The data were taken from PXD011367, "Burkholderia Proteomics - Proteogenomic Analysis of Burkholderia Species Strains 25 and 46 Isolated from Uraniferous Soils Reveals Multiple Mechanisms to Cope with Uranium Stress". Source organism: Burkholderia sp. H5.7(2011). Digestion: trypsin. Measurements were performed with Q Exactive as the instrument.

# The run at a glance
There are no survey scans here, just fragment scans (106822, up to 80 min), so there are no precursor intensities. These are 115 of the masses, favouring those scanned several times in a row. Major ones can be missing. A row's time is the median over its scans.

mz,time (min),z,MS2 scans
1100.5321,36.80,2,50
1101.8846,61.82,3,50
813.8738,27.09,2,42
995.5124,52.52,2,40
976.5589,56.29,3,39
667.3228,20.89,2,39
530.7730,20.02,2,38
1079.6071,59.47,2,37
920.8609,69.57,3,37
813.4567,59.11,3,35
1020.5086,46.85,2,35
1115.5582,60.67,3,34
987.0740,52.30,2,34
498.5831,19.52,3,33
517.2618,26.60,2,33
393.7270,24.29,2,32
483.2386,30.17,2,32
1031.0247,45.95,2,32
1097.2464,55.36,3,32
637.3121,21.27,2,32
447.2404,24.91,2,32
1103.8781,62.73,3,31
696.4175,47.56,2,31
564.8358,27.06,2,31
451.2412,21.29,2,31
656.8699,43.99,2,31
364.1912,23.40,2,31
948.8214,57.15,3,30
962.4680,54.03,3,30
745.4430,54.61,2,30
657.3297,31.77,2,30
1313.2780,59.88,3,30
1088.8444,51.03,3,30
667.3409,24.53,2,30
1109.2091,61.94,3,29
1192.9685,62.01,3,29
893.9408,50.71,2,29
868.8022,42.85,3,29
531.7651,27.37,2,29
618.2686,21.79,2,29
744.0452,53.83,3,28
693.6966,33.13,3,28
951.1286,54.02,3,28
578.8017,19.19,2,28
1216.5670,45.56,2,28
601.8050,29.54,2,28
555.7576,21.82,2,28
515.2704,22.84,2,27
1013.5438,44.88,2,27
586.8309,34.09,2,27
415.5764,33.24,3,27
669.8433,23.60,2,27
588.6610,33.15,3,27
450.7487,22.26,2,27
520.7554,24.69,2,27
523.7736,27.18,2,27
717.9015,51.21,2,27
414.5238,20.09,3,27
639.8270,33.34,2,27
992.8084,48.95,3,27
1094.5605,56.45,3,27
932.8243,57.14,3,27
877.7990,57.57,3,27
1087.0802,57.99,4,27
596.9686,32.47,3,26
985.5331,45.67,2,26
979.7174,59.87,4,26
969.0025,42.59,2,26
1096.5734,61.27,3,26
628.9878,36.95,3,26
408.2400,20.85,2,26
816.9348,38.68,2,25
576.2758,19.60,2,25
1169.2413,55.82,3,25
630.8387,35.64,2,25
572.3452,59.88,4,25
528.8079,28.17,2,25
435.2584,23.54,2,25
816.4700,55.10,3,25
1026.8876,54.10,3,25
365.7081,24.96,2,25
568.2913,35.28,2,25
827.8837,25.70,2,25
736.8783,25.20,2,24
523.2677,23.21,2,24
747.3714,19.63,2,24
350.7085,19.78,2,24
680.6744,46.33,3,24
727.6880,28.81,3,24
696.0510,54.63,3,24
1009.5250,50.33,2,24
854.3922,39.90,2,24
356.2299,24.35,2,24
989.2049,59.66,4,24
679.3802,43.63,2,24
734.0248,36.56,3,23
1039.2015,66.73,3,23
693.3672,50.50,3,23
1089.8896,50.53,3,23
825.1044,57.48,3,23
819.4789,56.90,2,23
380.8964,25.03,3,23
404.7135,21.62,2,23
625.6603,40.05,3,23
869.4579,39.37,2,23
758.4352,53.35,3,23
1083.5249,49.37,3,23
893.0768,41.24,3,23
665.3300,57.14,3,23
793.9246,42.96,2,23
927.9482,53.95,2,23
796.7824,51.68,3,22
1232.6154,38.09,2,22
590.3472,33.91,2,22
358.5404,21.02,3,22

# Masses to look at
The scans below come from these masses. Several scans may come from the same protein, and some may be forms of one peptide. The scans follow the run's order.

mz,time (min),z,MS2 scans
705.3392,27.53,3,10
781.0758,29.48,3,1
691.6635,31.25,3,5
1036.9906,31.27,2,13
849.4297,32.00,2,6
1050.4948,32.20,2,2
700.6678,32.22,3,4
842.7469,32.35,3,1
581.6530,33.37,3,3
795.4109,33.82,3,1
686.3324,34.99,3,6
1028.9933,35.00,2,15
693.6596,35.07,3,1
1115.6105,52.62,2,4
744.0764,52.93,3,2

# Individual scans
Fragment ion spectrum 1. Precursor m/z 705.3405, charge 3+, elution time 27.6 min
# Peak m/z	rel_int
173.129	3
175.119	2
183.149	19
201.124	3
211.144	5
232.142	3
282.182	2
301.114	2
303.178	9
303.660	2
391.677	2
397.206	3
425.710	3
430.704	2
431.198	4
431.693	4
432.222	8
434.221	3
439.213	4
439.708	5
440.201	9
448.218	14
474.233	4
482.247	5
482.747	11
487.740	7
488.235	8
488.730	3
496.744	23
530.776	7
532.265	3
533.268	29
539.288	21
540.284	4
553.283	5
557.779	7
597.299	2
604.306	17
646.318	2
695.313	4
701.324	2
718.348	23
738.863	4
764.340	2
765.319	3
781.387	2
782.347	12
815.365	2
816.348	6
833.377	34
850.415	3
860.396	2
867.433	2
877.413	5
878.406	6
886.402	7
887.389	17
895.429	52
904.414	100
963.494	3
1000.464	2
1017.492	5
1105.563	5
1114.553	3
Candidate: LSAQGM[Carbamidomethyl]GPSNPIADNATEAGR
Posterior probability: 40%
Runners-up: [Carbamidomethyl]-LSAQGMGPSNPIADNATEAGR, 30%; something else, 30%
From: a variant or close relative of Membrane protein (VL15_30225, A0A0J5WAU3, Burkholderia cepacia), if the peptide is right
Peak annotations (top candidate): 173.129 = a2+ | 175.119 = y1+ | 183.149 = internal PI-CO | 201.124 = b2+ | 211.144 = internal PI | 232.142 = y2+ | 282.182 = internal PIA | 301.114 = internal ADN | 303.178 = y3+ | 397.206 = internal PIAD | 432.222 = y4+ | 533.268 = y5+ | 557.779 = y11++ | 604.306 = y6+ | 701.324 = y7-NH3+ | 718.348 = y7+ | 782.347 = b8-NH3+ | 815.365 = y8-H2O+ | 816.348 = y8-NH3+ | 833.377 = y8+ | 886.402 = b9+ | 887.389 = y9-NH3+ | 904.414 = y9+ | 1017.492 = y10+ | 1114.553 = y11+

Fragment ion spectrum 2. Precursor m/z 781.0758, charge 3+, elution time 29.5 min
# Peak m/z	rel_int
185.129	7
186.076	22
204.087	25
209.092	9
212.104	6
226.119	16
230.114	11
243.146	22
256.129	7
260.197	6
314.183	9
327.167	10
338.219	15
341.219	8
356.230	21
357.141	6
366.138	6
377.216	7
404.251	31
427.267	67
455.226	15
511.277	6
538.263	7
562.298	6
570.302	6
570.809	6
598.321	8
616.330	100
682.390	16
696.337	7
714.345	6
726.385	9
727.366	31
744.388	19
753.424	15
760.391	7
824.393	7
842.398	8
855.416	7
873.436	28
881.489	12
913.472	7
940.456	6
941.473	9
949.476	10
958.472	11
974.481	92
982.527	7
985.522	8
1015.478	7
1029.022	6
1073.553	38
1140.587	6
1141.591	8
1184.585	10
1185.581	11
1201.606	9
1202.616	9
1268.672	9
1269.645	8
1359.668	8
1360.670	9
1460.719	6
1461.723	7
Candidate: NKLAPSAAQTGTQVTEQPDGSLK
Posterior probability: 99%
Runners-up: -
From: Membrane protein (VL15_30225, A0A0J5WAU3, Burkholderia cepacia)
Peak annotations: 185.129 = internal LA | 212.104 = internal QT-H2O | 226.119 = b2-NH3+ | 230.114 = internal QT | 243.146 = b2+ | 256.129 = internal APS | 260.197 = y2+ | 327.167 = internal APSA | 338.219 = b3-H2O+ | 356.230 = b3+ | 357.141 = internal PDGS | 377.216 = b8++ | 404.251 = y4+ | 427.267 = b4+ | 455.226 = internal PSAAQ | 511.277 = b11-H2O++ | 562.298 = b12-NH3++ | 570.809 = b12++ | 598.321 = y6-H2O+ | 616.330 = y6+ | 682.390 = b7+ | 726.385 = y7-H2O+ | 727.366 = y7-NH3+ | 744.388 = y7+ | 753.424 = b8+ | 855.416 = y8-H2O+ | 873.436 = y8+ | 881.489 = b9+ | 949.476 = y19-NH3++ | 974.481 = y9+ | 982.527 = b10+ | 1073.553 = y10+ | 1140.587 = b12+ | 1141.591 = b12+ isotope | 1184.585 = y11-NH3+ | 1185.581 = y11-NH3+ isotope | 1201.606 = y11+ | 1202.616 = y11+ isotope | 1268.672 = b13+ | 1359.668 = y13+ | 1360.670 = y13+ isotope | 1460.719 = y14+ | 1461.723 = y14+ isotope

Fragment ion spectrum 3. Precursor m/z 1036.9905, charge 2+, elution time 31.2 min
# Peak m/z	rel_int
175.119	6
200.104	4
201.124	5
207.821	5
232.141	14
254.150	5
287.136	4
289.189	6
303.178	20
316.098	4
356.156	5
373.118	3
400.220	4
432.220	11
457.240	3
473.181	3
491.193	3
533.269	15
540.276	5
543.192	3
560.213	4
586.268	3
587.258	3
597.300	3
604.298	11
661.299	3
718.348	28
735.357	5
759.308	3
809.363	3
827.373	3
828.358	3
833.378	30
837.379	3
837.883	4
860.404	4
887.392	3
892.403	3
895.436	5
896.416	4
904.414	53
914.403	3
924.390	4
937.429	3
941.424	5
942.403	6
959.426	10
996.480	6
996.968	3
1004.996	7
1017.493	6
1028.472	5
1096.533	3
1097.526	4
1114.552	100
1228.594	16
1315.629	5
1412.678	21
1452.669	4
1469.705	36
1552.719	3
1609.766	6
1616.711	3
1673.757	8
Candidate: LSAQGM[Oxidation]GPSNPIADNATEAGR
Posterior probability: 99%
Runners-up: -
From: a variant or close relative of Membrane protein (VL15_30225, A0A0J5WAU3, Burkholderia cepacia)
Peak annotations: 175.119 = y1+ | 200.104 = internal AQ | 201.124 = b2+ | 232.141 = y2+ | 254.150 = b3-H2O+ | 287.136 = internal SAQ | 303.178 = y3+ | 356.156 = internal GPSN | 400.220 = b4+ | 432.220 = y4+ | 457.240 = b5+ | 533.269 = y5+ | 540.276 = b6-CH4SO+ | 586.268 = b6-H2O+ | 597.300 = b7-CH4SO+ | 661.299 = b7+ | 718.348 = y7+ | 735.357 = y15++ | 827.373 = b9-H2O+ | 828.358 = b9-NH3+ | 833.378 = y8+ | 837.379 = y17++ | 837.883 = y17++ isotope | 887.392 = y9-NH3+ | 892.403 = y18-H2O++ | 904.414 = y9+ | 941.424 = b10-H2O+ | 942.403 = b10-NH3+ | 959.426 = b10+ | 1004.996 = precursor-CH4SO++ | 1017.493 = y10+ | 1028.472 = precursor-NH3++ | 1096.533 = y11-H2O+ | 1097.526 = y11-NH3+ | 1114.552 = y11+ | 1228.594 = y12+ | 1315.629 = y13+ | 1412.678 = y14+ | 1469.705 = y15+ | 1609.766 = y17-CH4SO+ | 1673.757 = y17+

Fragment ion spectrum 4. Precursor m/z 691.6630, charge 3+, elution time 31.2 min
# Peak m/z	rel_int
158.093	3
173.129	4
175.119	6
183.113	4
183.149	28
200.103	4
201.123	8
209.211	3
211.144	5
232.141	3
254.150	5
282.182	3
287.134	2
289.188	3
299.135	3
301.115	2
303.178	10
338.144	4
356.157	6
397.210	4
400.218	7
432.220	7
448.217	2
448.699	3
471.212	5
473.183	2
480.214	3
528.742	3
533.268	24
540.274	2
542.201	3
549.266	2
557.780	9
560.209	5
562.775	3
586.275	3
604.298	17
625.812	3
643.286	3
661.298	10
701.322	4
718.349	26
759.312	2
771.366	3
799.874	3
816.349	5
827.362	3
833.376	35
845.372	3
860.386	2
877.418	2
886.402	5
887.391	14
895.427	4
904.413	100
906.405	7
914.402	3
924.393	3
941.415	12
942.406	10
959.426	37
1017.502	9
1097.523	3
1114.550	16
The same neutral mass as scan 3, in a different charge state and at about the same time. Shared peaks include scan 3's y3+, y4+, y5+, y7+, y8+, y9+, y10+ and y11+.
Candidate: LSAQGM[Oxidation]GPSNPIADNATEAGR
Posterior probability: 99%
Runners-up: -
From: a variant or close relative of Membrane protein (VL15_30225, A0A0J5WAU3, Burkholderia cepacia)
Peak annotations: 158.093 = y1-NH3+ | 173.129 = a2+ | 175.119 = y1+ | 183.113 = b2-H2O+ | 183.149 = internal PI-CO | 200.103 = internal AQ | 201.123 = b2+ | 211.144 = internal PI | 232.141 = y2+ | 254.150 = b3-H2O+ | 282.182 = internal PIA | 287.134 = internal SAQ | 299.135 = internal PSN | 301.115 = internal ADN | 303.178 = y3+ | 356.157 = internal GPSN | 397.210 = internal PIAD | 400.218 = b4+ | 432.220 = y4+ | 533.268 = y5+ | 549.266 = y11-NH3++ | 557.780 = y11++ | 643.286 = b7-H2O+ | 661.298 = b7+ | 701.322 = y7-NH3+ | 718.349 = y7+ | 816.349 = y8-NH3+ | 833.376 = y8+ | 886.402 = y9-H2O+ | 887.391 = y9-NH3+ | 895.427 = b10-CH4SO+ | 904.413 = y9+ | 941.415 = b10-H2O+ | 942.406 = b10-NH3+ | 959.426 = b10+ | 1017.502 = y10+ | 1097.523 = y11-NH3+ | 1114.550 = y11+

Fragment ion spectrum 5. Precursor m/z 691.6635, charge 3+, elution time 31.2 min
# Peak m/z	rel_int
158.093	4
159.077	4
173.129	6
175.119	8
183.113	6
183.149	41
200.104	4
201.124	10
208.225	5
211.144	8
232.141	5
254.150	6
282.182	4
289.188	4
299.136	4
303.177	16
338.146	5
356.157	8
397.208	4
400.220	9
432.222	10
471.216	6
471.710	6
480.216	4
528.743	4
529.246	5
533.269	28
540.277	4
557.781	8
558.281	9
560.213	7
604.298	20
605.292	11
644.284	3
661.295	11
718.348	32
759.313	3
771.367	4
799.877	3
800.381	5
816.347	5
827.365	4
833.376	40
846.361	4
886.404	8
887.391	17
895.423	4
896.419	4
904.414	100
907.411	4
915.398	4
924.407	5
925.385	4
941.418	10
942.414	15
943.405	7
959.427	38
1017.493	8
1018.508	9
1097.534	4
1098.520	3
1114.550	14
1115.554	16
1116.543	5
The same precursor as scan 4 and at about the same time. Recurring here: that scan's y4+, y5+, y7+, y8+, y9+, y10+, y11+ and y11++.
Candidate: LSAQGM[Oxidation]GPSNPIADNATEAGR
Posterior probability: 99%
Runners-up: -
From: a variant or close relative of Membrane protein (VL15_30225, A0A0J5WAU3, Burkholderia cepacia)
Peak annotations: 158.093 = y1-NH3+ | 159.077 = internal SA | 173.129 = a2+ | 175.119 = y1+ | 183.113 = b2-H2O+ | 183.149 = internal PI-CO | 200.104 = internal AQ | 201.124 = b2+ | 211.144 = internal PI | 232.141 = y2+ | 254.150 = b3-H2O+ | 282.182 = internal PIA | 299.136 = internal PSN | 303.177 = y3+ | 356.157 = internal GPSN | 397.208 = internal PIAD | 400.220 = b4+ | 432.222 = y4+ | 533.269 = y5+ | 540.277 = b6-CH4SO+ | 557.781 = y11++ | 558.281 = y11++ isotope | 661.295 = b7+ | 718.348 = y7+ | 816.347 = y8-NH3+ | 827.365 = b9-H2O+ | 833.376 = y8+ | 886.404 = y9-H2O+ | 887.391 = y9-NH3+ | 895.423 = b10-CH4SO+ | 896.419 = b10-CH4SO+ isotope | 904.414 = y9+ | 941.418 = b10-H2O+ | 959.427 = b10+ | 1017.493 = y10+ | 1097.534 = y11-NH3+ | 1114.550 = y11+ | 1115.554 = y11+ isotope

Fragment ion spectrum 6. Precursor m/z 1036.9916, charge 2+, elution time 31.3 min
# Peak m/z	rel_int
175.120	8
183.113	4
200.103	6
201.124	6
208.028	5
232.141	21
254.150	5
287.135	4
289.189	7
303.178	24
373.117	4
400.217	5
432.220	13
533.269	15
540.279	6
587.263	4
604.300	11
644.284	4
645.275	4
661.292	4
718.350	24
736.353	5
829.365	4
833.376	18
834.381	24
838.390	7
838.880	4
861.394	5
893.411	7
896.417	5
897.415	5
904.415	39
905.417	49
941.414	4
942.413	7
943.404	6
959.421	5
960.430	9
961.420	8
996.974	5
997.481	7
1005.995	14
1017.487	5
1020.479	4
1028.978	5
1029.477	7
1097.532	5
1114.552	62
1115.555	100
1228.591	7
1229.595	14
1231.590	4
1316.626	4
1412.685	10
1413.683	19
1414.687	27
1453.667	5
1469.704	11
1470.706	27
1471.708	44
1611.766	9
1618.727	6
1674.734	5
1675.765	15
The same neutral mass as scan 5, at another charge and at about the same time. Recurring here: scan 5's y3+, y4+, y5+, y7+, y8+, y9+, y10+ and y11+.
Candidate: LSAQGM[Oxidation]GPSNPIADNATEAGR
Posterior probability: 99%
Runners-up: -
From: a variant or close relative of Membrane protein (VL15_30225, A0A0J5WAU3, Burkholderia cepacia)
Peak annotations: 175.120 = y1+ | 183.113 = b2-H2O+ | 201.124 = b2+ | 232.141 = y2+ | 254.150 = b3-H2O+ | 287.135 = internal SAQ | 303.178 = y3+ | 400.217 = b4+ | 432.220 = y4+ | 533.269 = y5+ | 540.279 = b6-CH4SO+ | 604.300 = y6+ | 661.292 = b7+ | 718.350 = y7+ | 833.376 = y8+ | 904.415 = y9+ | 941.414 = b10-H2O+ | 942.413 = b10-NH3+ | 959.421 = b10+ | 1017.487 = y10+ | 1097.532 = y11-NH3+ | 1114.552 = y11+ | 1228.591 = y12+ | 1412.685 = y14+ | 1469.704 = y15+

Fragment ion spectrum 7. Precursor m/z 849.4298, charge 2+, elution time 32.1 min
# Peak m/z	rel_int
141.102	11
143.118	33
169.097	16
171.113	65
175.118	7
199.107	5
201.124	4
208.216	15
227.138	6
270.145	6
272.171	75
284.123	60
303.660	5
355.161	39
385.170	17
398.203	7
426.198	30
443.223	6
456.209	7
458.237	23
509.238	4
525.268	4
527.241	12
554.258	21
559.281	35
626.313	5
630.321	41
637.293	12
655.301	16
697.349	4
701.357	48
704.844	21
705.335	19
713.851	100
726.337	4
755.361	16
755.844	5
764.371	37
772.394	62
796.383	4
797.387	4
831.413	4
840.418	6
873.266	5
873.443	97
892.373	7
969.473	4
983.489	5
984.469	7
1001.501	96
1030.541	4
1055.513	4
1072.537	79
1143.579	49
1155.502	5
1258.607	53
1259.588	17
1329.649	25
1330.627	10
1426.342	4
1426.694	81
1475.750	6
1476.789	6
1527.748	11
Candidate: no confident match

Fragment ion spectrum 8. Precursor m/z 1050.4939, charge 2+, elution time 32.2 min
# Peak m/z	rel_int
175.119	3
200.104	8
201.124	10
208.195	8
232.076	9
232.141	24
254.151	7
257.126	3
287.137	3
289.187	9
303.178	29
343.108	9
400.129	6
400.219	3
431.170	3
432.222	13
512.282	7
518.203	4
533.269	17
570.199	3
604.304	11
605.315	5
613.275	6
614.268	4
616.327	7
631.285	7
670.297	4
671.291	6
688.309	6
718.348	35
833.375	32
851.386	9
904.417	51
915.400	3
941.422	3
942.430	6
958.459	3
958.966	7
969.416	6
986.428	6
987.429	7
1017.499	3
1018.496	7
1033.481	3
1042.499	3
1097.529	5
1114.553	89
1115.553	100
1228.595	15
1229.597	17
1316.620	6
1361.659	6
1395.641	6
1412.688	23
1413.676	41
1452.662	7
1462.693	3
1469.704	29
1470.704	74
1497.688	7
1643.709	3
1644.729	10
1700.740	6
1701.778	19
Candidate: unassigned

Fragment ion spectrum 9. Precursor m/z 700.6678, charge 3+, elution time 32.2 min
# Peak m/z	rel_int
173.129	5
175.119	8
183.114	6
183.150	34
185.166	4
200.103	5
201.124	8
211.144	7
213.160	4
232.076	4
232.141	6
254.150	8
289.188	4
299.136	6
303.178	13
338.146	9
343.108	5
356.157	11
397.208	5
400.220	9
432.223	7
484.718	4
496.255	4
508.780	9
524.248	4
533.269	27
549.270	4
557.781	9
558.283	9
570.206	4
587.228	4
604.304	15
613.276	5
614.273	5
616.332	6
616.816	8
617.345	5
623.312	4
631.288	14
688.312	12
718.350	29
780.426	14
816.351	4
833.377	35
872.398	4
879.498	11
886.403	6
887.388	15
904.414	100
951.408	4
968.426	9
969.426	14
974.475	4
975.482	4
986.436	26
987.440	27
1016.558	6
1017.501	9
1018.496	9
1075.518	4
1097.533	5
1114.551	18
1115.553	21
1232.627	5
Candidate: unassigned

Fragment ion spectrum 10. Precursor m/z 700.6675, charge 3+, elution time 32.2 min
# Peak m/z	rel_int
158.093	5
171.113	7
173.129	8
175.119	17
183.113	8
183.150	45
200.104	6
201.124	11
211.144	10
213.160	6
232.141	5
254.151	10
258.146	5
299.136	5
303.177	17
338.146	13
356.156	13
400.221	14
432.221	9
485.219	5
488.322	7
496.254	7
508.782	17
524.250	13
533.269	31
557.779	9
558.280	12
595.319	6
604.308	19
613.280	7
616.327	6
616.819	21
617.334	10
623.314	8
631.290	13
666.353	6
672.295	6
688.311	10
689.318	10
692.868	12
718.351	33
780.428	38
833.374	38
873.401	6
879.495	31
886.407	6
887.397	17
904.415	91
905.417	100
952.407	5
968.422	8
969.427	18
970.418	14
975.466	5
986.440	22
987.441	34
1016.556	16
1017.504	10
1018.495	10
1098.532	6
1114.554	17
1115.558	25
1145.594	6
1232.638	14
Candidate: unassigned

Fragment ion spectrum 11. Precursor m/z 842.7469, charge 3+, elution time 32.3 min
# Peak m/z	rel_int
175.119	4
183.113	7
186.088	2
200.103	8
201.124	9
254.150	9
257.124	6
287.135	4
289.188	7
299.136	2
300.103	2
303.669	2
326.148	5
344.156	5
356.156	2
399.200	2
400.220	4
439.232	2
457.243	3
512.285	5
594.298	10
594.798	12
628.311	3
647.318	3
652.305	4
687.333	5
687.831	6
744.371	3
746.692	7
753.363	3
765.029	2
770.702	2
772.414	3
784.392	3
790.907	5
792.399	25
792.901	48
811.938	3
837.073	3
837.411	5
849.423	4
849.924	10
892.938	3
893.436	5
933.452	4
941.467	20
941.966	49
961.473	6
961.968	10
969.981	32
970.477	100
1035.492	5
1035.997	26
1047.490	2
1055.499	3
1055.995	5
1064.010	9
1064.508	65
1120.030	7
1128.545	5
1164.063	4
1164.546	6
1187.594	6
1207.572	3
Compared with scan 5, the neutral mass is about 453.25 Da heavier. The peaks in common include scan 5's b2+, b4+ and y1+.
Candidate: LSAQGMGPSNPIADNATEAGRAQNR
Posterior probability: 99%
Runners-up: -
From: a variant or close relative of Membrane protein (VL15_30225, A0A0J5WAU3, Burkholderia cepacia)
Peak annotations: 175.119 = y1+ | 183.113 = b2-H2O+ | 201.124 = b2+ | 254.150 = b3-H2O+ | 257.124 = internal AQG | 287.135 = internal SAQ | 299.136 = internal PSN | 344.156 = internal SAQG | 356.156 = internal GPSN | 400.220 = b4+ | 439.232 = b5-H2O+ | 457.243 = b5+ | 594.298 = y11++ | 594.798 = y11++ isotope | 687.333 = y13++ | 687.831 = y13++ isotope | 772.414 = y7+ | 792.399 = y15++ | 837.073 = precursor-NH3+++ | 837.411 = precursor-NH3+++ isotope | 849.423 = y16++ | 892.938 = y17++ | 893.436 = y17++ isotope | 941.467 = y18++ | 961.473 = y19-NH3++ | 961.968 = y19-NH3++ isotope | 969.981 = y19++ | 1035.492 = y20++ | 1055.499 = b22++ | 1055.995 = b22++ isotope | 1064.010 = y21++ | 1187.594 = y11+ | 1207.572 = b13-NH3+

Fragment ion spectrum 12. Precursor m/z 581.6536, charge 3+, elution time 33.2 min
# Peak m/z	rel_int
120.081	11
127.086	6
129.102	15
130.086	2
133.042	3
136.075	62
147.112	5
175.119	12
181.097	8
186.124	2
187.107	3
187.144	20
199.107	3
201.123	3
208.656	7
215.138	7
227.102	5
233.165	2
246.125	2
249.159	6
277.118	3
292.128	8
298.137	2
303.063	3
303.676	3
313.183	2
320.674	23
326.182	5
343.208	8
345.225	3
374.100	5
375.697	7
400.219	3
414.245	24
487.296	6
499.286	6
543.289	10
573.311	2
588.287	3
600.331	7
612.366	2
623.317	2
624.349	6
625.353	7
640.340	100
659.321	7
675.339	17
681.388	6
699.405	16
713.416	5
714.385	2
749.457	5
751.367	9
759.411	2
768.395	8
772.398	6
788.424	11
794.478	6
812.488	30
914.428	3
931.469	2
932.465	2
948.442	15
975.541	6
Candidate: VGDKVTVLYQPEAPAR
Posterior probability: 99%
Runners-up: -
From: DUF3592 domain-containing protein (E3D37_24080, A0AAX2RL61, Burkholderia cepacia)
Peak annotations: 129.102 = a2+ | 136.075 = immonium Y | 175.119 = y1+ | 199.107 = internal PE-CO | 201.123 = internal VT | 227.102 = internal PE | 292.128 = internal YQ | 298.137 = internal PEA | 320.674 = y6++ | 326.182 = y3-NH3+ | 343.208 = y3+ | 375.697 = y7-H2O++ | 400.219 = b4+ | 414.245 = y4+ | 499.286 = b5+ | 543.289 = y5+ | 600.331 = b6+ | 623.317 = y6-NH3+ | 640.340 = y6+ | 681.388 = b7-H2O+ | 699.405 = b7+ | 751.367 = y7-NH3+ | 768.395 = y7+ | 794.478 = b8-H2O+ | 812.488 = b8+ | 914.428 = y8-NH3+ | 931.469 = y8+ | 932.465 = y8+ isotope | 975.541 = b9+

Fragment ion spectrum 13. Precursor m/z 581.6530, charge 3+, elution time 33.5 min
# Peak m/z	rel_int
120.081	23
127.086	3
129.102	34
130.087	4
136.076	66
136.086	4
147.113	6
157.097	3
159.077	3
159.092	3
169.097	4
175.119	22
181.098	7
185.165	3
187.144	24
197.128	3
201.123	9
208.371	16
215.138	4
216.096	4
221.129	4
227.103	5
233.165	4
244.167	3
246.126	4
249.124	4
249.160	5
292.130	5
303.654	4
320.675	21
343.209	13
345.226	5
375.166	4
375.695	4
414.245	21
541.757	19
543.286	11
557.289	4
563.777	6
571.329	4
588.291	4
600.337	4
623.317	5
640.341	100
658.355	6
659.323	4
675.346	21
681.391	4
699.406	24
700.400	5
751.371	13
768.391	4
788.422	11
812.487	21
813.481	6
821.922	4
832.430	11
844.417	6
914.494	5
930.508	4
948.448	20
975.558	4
The same precursor as scan 12 and at about the same time. Shared peaks include that scan's b9+, y1+, y3+, y4+, y5+, y6+, y6++ and y7+.
Candidate: VGDKVTVLYQPEAPAR
Posterior probability: 99%
Runners-up: -
From: DUF3592 domain-containing protein (E3D37_24080, A0AAX2RL61, Burkholderia cepacia)
Peak annotations: 129.102 = a2+ | 136.076 = immonium Y | 157.097 = b2+ | 169.097 = internal AP | 175.119 = y1+ | 201.123 = internal VT | 227.103 = internal PE | 292.130 = internal YQ | 320.675 = y6++ | 343.209 = y3+ | 375.695 = y7-H2O++ | 414.245 = y4+ | 543.286 = y5+ | 600.337 = b6+ | 623.317 = y6-NH3+ | 640.341 = y6+ | 681.391 = b7-H2O+ | 699.406 = b7+ | 751.371 = y7-NH3+ | 768.391 = y7+ | 812.487 = b8+ | 975.558 = b9+
Likely interfering peptide: TIC[Carbamidomethyl]LGASDGLR, 2+, precursor 581.80. Ions: 215.138 = b2+ | 345.226 = y3+ | 375.166 = b3+ | 675.346 = y7+ | 788.422 = y8+

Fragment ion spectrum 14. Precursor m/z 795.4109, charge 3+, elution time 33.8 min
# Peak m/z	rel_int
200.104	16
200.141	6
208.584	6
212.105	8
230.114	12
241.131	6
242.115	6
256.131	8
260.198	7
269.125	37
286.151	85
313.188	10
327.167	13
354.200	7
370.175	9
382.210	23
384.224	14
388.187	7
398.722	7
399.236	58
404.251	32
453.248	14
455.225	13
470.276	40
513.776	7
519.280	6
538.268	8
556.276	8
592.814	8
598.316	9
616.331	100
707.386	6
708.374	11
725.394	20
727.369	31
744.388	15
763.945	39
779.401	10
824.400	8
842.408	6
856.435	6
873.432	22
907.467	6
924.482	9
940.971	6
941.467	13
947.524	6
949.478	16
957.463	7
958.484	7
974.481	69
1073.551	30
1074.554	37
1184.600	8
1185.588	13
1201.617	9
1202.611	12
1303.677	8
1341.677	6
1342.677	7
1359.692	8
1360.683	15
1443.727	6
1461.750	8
Compared with scan 2, this peptide measures about 43.01 Da heavier. Shared peaks include that scan's y4+, y6+, y7+, y8+, y9+, y10+, y11+ and y13+. Shifted by that mass, divided by the ion's charge: that scan's b2+ to 286.151, b3+ to 399.236, b4+ to 470.276, b7+ to 725.394, b8++ to 398.722.
Candidate: NK[Carbamyl]LAPSAAQTGTQVTEQPDGSLK
Posterior probability: 75%
Runners-up: [Carbamyl]-NKLAPSAAQTGTQVTEQPDGSLK, 10%
From: Membrane protein (VL15_30225, A0A0J5WAU3, Burkholderia cepacia)
Peak annotations (top candidate): 200.104 = internal AQ | 212.105 = internal QT-H2O | 230.114 = internal QT | 256.131 = internal APS | 260.198 = y2+ | 269.125 = b2-NH3+ | 286.151 = b2+ | 327.167 = internal APSA | 354.200 = b7-H2O++ | 382.210 = b3-NH3+ | 388.187 = internal QTGT | 398.722 = b8++ | 399.236 = b3+ | 404.251 = y4+ | 453.248 = b4-NH3+ | 455.225 = internal PSAAQ | 470.276 = b4+ | 519.280 = y5+ | 556.276 = internal PSAAQT | 598.316 = y6-H2O+ | 616.331 = y6+ | 707.386 = b7-H2O+ | 708.374 = b7-NH3+ | 725.394 = b7+ | 727.369 = y7-NH3+ | 744.388 = y7+ | 779.401 = b8-NH3+ | 873.432 = y8+ | 907.467 = b9-NH3+ | 924.482 = b9+ | 957.463 = y9-NH3+ | 974.481 = y9+ | 1073.551 = y10+ | 1074.554 = y10+ isotope | 1201.617 = y11+ | 1202.611 = y11+ isotope | 1341.677 = y13-H2O+ | 1342.677 = y13-H2O+ isotope | 1359.692 = y13+

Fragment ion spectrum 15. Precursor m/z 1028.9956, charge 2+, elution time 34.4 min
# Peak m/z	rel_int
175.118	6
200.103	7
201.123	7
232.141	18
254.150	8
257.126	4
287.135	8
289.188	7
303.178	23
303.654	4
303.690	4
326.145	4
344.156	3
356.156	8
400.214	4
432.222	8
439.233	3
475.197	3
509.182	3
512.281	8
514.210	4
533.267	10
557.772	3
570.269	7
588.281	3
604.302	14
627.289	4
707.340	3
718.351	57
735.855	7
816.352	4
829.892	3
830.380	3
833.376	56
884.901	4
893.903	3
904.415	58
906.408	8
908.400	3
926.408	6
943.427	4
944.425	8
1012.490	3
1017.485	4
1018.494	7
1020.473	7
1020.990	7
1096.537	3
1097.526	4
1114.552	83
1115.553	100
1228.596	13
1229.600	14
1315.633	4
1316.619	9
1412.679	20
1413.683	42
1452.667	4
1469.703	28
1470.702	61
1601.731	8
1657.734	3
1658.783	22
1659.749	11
Relative to scan 3, the neutral mass is about 15.99 Da lighter. The peaks in common include scan 3's y8+, y9+, y10+, y11+, y12+, y13+, y14+ and y15+. Moved by the same mass: scan 3's b10+ to 943.427, y17+ to 1657.734.
Candidate: LSAQGMGPSNPIADNATEAGR
Posterior probability: 99%
Runners-up: -
From: a variant or close relative of Membrane protein (VL15_30225, A0A0J5WAU3, Burkholderia cepacia)
Peak annotations: 175.118 = y1+ | 200.103 = internal AQ | 201.123 = b2+ | 232.141 = y2+ | 254.150 = b3-H2O+ | 257.126 = internal AQG | 287.135 = internal SAQ | 303.178 = y3+ | 344.156 = internal SAQG | 356.156 = internal GPSN | 400.214 = b4+ | 432.222 = y4+ | 439.233 = b5-H2O+ | 533.267 = y5+ | 557.772 = y11++ | 570.269 = b6-H2O+ | 588.281 = b6+ | 604.302 = y6+ | 627.289 = b7-H2O+ | 718.351 = y7+ | 816.352 = y8-NH3+ | 833.376 = y8+ | 884.901 = y18-NH3++ | 904.415 = y9+ | 926.408 = b10-NH3+ | 943.427 = b10+ | 1017.485 = y10+ | 1020.473 = precursor-NH3++ | 1096.537 = y11-H2O+ | 1097.526 = y11-NH3+ | 1114.552 = y11+ | 1115.553 = y11+ isotope | 1228.596 = y12+ | 1229.600 = y12+ isotope | 1315.633 = y13+ | 1412.679 = y14+ | 1452.667 = y15-NH3+ | 1469.703 = y15+ | 1657.734 = y17+

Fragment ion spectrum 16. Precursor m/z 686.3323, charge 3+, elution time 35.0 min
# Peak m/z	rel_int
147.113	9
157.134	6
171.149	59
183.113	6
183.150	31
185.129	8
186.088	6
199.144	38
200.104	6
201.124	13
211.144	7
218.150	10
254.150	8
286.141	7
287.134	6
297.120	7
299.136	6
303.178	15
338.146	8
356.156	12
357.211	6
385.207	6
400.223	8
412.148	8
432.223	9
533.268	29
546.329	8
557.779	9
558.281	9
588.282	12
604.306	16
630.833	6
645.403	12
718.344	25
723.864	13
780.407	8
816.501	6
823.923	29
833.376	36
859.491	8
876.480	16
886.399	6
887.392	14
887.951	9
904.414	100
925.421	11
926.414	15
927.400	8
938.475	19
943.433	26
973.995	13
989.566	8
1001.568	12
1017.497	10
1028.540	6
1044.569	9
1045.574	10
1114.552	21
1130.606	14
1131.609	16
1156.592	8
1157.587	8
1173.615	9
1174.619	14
The same neutral mass as scan 15, at another charge. Shared peaks include that scan's y5+, y6+, y7+, y8+, y9+, y10+, y11+ and y11++.
Candidate: LSAQGMGPSNPIADNATEAGR
Posterior probability: 99%
Runners-up: -
From: a variant or close relative of Membrane protein (VL15_30225, A0A0J5WAU3, Burkholderia cepacia)
Peak annotations: 157.134 = internal IA-CO | 183.113 = b2-H2O+ | 183.150 = internal PI-CO | 185.129 = internal IA | 186.088 = internal QG | 200.104 = internal AQ | 201.124 = b2+ | 211.144 = internal PI | 254.150 = b3-H2O+ | 287.134 = internal SAQ | 299.136 = internal PSN | 303.178 = y3+ | 356.156 = internal GPSN | 400.223 = b4+ | 432.223 = y4+ | 533.268 = y5+ | 557.779 = y11++ | 558.281 = y11++ isotope | 588.282 = b6+ | 604.306 = y6+ | 718.344 = y7+ | 833.376 = y8+ | 886.399 = y9-H2O+ | 887.392 = y9-NH3+ | 904.414 = y9+ | 925.421 = b10-H2O+ | 926.414 = b10-NH3+ | 943.433 = b10+ | 1017.497 = y10+ | 1114.552 = y11+

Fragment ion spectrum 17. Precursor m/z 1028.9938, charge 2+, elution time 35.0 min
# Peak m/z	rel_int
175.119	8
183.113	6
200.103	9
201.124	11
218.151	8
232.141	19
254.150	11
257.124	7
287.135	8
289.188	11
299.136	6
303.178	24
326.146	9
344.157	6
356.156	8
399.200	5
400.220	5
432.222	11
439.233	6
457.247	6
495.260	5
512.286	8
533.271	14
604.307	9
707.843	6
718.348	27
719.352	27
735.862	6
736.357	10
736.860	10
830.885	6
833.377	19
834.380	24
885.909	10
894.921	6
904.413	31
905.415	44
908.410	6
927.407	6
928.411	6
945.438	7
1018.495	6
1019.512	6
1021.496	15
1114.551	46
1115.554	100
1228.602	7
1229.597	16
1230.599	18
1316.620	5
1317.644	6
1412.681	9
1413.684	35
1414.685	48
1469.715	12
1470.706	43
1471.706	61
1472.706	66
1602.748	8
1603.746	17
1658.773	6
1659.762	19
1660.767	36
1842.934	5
The same neutral mass as scan 16, in a different charge state and at about the same time. Recurring here: that scan's y3+, y4+, y5+, y6+, y7+, y8+, y9+ and y11+.
Candidate: LSAQGMGPSNPIADNATEAGR
Posterior probability: 99%
Runners-up: -
From: a variant or close relative of Membrane protein (VL15_30225, A0A0J5WAU3, Burkholderia cepacia)
Peak annotations: 175.119 = y1+ | 183.113 = b2-H2O+ | 201.124 = b2+ | 232.141 = y2+ | 254.150 = b3-H2O+ | 257.124 = internal AQG | 287.135 = internal SAQ | 299.136 = internal PSN | 303.178 = y3+ | 344.157 = internal SAQG | 356.156 = internal GPSN | 400.220 = b4+ | 432.222 = y4+ | 439.233 = b5-H2O+ | 457.247 = b5+ | 533.271 = y5+ | 604.307 = y6+ | 718.348 = y7+ | 833.377 = y8+ | 904.413 = y9+ | 1114.551 = y11+ | 1228.602 = y12+ | 1412.681 = y14+

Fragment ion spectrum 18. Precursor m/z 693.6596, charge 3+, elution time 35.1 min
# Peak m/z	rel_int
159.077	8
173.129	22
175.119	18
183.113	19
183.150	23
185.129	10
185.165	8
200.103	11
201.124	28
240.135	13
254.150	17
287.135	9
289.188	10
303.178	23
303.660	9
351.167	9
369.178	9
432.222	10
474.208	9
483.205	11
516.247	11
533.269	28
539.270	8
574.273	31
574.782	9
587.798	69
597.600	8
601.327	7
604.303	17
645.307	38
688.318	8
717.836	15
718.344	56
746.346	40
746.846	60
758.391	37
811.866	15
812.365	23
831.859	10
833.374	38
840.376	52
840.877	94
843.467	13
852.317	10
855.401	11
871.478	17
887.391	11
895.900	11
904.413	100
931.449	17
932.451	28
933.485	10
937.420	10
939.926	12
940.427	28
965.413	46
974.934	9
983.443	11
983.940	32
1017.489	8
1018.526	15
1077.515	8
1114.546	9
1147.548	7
Candidate: no confident match

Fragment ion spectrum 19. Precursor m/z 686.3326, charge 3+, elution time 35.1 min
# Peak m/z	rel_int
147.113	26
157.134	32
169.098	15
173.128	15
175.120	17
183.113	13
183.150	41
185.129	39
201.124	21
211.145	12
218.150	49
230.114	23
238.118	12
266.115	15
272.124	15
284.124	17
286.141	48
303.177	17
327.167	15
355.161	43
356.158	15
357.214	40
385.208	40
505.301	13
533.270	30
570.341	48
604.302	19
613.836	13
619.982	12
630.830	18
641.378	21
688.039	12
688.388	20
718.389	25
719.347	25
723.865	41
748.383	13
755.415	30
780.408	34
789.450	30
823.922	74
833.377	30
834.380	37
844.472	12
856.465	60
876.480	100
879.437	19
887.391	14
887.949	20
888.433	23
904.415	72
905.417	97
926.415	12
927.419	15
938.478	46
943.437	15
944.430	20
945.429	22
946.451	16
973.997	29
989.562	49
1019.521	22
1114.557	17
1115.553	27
Same neutral mass as scan 15, at another charge. Recurring here: that scan's b10+, y1+, y3+, y5+, y6+, y8+, y9+ and y11+.
Candidate: LSAQGMGPSNPIADNATEAGR
Posterior probability: 90%
Runners-up: -
From: a variant or close relative of Membrane protein (VL15_30225, A0A0J5WAU3, Burkholderia cepacia)
Peak annotations: 173.128 = a2+ | 175.120 = y1+ | 183.113 = b2-H2O+ | 201.124 = b2+ | 303.177 = y3+ | 533.270 = y5+ | 604.302 = y6+ | 833.377 = y8+ | 887.391 = y9-NH3+ | 904.415 = y9+ | 926.415 = b10-NH3+ | 943.437 = b10+ | 1114.557 = y11+

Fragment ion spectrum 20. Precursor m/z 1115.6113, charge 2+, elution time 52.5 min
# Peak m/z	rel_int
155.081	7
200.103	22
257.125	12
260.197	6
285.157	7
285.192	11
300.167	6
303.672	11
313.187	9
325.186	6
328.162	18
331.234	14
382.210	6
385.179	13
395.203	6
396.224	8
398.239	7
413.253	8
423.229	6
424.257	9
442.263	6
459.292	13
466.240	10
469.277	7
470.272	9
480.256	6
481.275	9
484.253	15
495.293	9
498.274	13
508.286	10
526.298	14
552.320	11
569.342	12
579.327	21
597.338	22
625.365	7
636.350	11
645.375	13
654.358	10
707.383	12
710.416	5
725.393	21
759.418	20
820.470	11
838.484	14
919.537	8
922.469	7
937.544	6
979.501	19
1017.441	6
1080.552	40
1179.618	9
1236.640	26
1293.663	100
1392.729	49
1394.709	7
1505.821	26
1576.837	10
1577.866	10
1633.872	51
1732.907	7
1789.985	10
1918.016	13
Candidate: GAAIGAGVGALVGGVTGYNWQAIK
Posterior probability: 99%
Runners-up: -
From: Membrane protein (VL15_30225, A0A0J5WAU3, Burkholderia cepacia)
Peak annotations: 200.103 = b3+ | 260.197 = y2+ | 285.157 = internal GAGV | 285.192 = a4+ | 313.187 = b4+ | 331.234 = y3+ | 423.229 = b6-H2O+ | 442.263 = y4-NH3+ | 459.292 = y4+ | 470.272 = a7+ | 480.256 = b7-H2O+ | 498.274 = b7+ | 569.342 = a8+ | 579.327 = b8-H2O+ | 597.338 = b8+ | 636.350 = b9-H2O+ | 645.375 = y5+ | 654.358 = b9+ | 707.383 = b10-H2O+ | 725.393 = b10+ | 759.418 = y6+ | 820.470 = b11-H2O+ | 838.484 = b11+ | 919.537 = b12-H2O+ | 922.469 = y7+ | 937.544 = b12+ | 979.501 = y8+ | 1080.552 = y9+ | 1179.618 = y10+ | 1236.640 = y11+ | 1293.663 = y12+ | 1392.729 = y13+ | 1505.821 = y14+ | 1576.837 = y15+ | 1633.872 = y16+ | 1789.985 = y18+ | 1918.016 = y20+

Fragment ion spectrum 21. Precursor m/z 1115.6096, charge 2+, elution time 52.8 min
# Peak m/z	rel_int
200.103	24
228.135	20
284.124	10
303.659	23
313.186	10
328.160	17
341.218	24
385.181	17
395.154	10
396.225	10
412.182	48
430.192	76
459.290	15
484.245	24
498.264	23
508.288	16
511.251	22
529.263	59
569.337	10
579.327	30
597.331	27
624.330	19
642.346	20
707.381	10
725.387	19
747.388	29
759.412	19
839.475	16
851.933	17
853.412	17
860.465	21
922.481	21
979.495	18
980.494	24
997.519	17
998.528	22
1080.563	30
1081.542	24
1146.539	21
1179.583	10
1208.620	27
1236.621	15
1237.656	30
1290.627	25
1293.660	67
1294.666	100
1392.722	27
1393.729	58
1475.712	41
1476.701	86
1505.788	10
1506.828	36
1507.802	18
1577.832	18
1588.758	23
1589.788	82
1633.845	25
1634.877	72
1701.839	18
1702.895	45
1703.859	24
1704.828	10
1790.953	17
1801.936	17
Same precursor as scan 20 and at about the same time. Recurring here: that scan's y7+, y8+, y9+, y11+, y12+, y13+, y14+ and y16+.
Candidate: GAAIGAGVGALVGGVTGYNWQAIK
Posterior probability: 99%
Runners-up: -
From: Membrane protein (VL15_30225, A0A0J5WAU3, Burkholderia cepacia)
Peak annotations: 200.103 = b3+ | 228.135 = internal AGV | 313.186 = b4+ | 341.218 = internal VGAL | 459.290 = y4+ | 498.264 = b7+ | 569.337 = a8+ | 579.327 = b8-H2O+ | 597.331 = b8+ | 707.381 = b10-H2O+ | 725.387 = b10+ | 759.412 = y6+ | 922.481 = y7+ | 979.495 = y8+ | 1080.563 = y9+ | 1236.621 = y11+ | 1293.660 = y12+ | 1294.666 = y12+ isotope | 1392.722 = y13+ | 1505.788 = y14+ | 1633.845 = y16+
Likely interfering peptide: DSVGAVILGEYEHISEGDIVK, 2+, precursor 1115.56. Ions: 430.192 = b5+ | 529.263 = b6+ | 642.346 = b7+ | 747.388 = y7+ | 860.465 = y8+

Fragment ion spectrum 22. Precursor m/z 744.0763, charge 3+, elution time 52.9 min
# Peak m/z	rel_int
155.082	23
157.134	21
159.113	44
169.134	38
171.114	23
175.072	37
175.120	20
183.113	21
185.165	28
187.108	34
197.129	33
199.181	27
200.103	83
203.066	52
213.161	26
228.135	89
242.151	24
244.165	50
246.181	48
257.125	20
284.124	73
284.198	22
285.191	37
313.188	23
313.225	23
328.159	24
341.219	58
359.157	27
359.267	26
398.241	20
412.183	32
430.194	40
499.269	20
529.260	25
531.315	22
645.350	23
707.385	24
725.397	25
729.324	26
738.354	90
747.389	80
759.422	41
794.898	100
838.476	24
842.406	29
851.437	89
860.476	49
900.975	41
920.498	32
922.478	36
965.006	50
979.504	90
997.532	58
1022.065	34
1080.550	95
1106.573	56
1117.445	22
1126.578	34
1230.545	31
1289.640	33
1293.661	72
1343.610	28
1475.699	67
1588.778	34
The same neutral mass as scan 20, at another charge and at about the same time. Recurring here: that scan's b4+, b10+, b11+, y6+, y7+, y8+, y9+ and y12+.
Candidate: GAAIGAGVGALVGGVTGYNWQAIK
Posterior probability: 90%
Runners-up: -
From: Membrane protein (VL15_30225, A0A0J5WAU3, Burkholderia cepacia)
Peak annotations: 200.103 = b3+ | 285.191 = a4+ | 313.188 = b4+ | 313.225 = y3-H2O+ | 707.385 = b10-H2O+ | 725.397 = b10+ | 759.422 = y6+ | 838.476 = b11+ | 922.478 = y7+ | 979.504 = y8+ | 1080.550 = y9+ | 1293.661 = y12+
Likely interfering peptide: DSVGAVILGEYEHISEGDIVK, 3+, precursor 744.04. Ions: 203.066 = b2+ | 246.181 = y2+ | 359.157 = b4+ | 359.267 = y3+ | 430.194 = b5+ | 529.260 = b6+ | 531.315 = y5+ | 747.389 = y7+ | 860.476 = y8+ | 997.532 = y9+ | 1126.578 = y10+ | 1289.640 = y11+ | 1475.699 = y13+

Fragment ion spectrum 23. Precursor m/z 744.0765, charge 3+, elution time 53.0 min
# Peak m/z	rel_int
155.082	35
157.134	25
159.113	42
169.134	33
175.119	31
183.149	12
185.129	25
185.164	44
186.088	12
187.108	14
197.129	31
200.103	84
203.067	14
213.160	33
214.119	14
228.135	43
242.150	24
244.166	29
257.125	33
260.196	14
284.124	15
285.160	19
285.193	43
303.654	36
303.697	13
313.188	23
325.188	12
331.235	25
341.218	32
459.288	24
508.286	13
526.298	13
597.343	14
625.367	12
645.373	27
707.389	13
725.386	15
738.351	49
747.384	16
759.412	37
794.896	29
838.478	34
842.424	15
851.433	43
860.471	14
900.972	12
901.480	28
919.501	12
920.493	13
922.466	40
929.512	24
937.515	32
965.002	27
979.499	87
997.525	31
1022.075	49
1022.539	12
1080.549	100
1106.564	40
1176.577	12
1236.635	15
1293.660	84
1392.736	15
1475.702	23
The same neutral mass as scan 20, at another charge. The peaks in common include scan 20's y5+, y6+, y7+, y8+, y9+, y11+, y12+ and y13+.
Candidate: GAAIGAGVGALVGGVTGYNWQAIK
Posterior probability: 99%
Runners-up: -
From: Membrane protein (VL15_30225, A0A0J5WAU3, Burkholderia cepacia)
Peak annotations: 186.088 = internal GAG | 200.103 = b3+ | 214.119 = internal GVG | 228.135 = internal AGV | 242.150 = internal AIG | 260.196 = y2+ | 285.193 = a4+ | 313.188 = b4+ | 331.235 = y3+ | 341.218 = internal VGAL | 459.288 = y4+ | 597.343 = b8+ | 645.373 = y5+ | 707.389 = b10-H2O+ | 725.386 = b10+ | 759.412 = y6+ | 838.478 = b11+ | 922.466 = y7+ | 979.499 = y8+ | 1080.549 = y9+ | 1236.635 = y11+ | 1293.660 = y12+ | 1392.736 = y13+
Likely interfering peptide: DSVGAVILGEYEHISEGDIVK, 3+, precursor 744.04. Ions: 203.067 = b2+ | 747.384 = y7+ | 860.471 = y8+ | 997.525 = y9+ | 1475.702 = y13+

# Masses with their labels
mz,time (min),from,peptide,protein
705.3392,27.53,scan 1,LSAQGM[Carbamidomethyl]GPSNPIADNATEAGR (only a guess),"a variant or close relative of Membrane protein (A0A0J5WAU3), if the peptide is right"
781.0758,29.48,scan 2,NKLAPSAAQTGTQVTEQPDGSLK,Membrane protein (A0A0J5WAU3)
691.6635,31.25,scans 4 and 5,LSAQGM[Oxidation]GPSNPIADNATEAGR,a variant or close relative of Membrane protein (A0A0J5WAU3)
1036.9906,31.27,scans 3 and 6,LSAQGM[Oxidation]GPSNPIADNATEAGR,a variant or close relative of Membrane protein (A0A0J5WAU3)
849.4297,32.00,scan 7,not assigned,-
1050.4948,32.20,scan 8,not assigned,-
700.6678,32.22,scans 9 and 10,not assigned,-
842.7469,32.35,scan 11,LSAQGMGPSNPIADNATEAGRAQNR,a variant or close relative of Membrane protein (A0A0J5WAU3)
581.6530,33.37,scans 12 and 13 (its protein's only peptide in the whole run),VGDKVTVLYQPEAPAR,DUF3592 domain-containing protein (A0AAX2RL61) (rests on one peptide)
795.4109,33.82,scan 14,NK[Carbamyl]LAPSAAQTGTQVTEQPDGSLK (site uncertain),Membrane protein (A0A0J5WAU3)
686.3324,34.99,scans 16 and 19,LSAQGMGPSNPIADNATEAGR,a variant or close relative of Membrane protein (A0A0J5WAU3)
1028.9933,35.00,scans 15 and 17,LSAQGMGPSNPIADNATEAGR,a variant or close relative of Membrane protein (A0A0J5WAU3)
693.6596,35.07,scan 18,not assigned,-
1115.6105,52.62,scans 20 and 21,GAAIGAGVGALVGGVTGYNWQAIK,Membrane protein (A0A0J5WAU3)
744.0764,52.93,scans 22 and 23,GAAIGAGVGALVGGVTGYNWQAIK,Membrane protein (A0A0J5WAU3)

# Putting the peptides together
- Scans 2, 3, 4, 5, 6, 11, 14, 15, 16, 17, 19, 20, 21, 22 and 23: 4 peptides of Membrane protein (VL15_30225, A0A0J5WAU3, Burkholderia cepacia) or of its close relatives. Scan 1 may belong here too.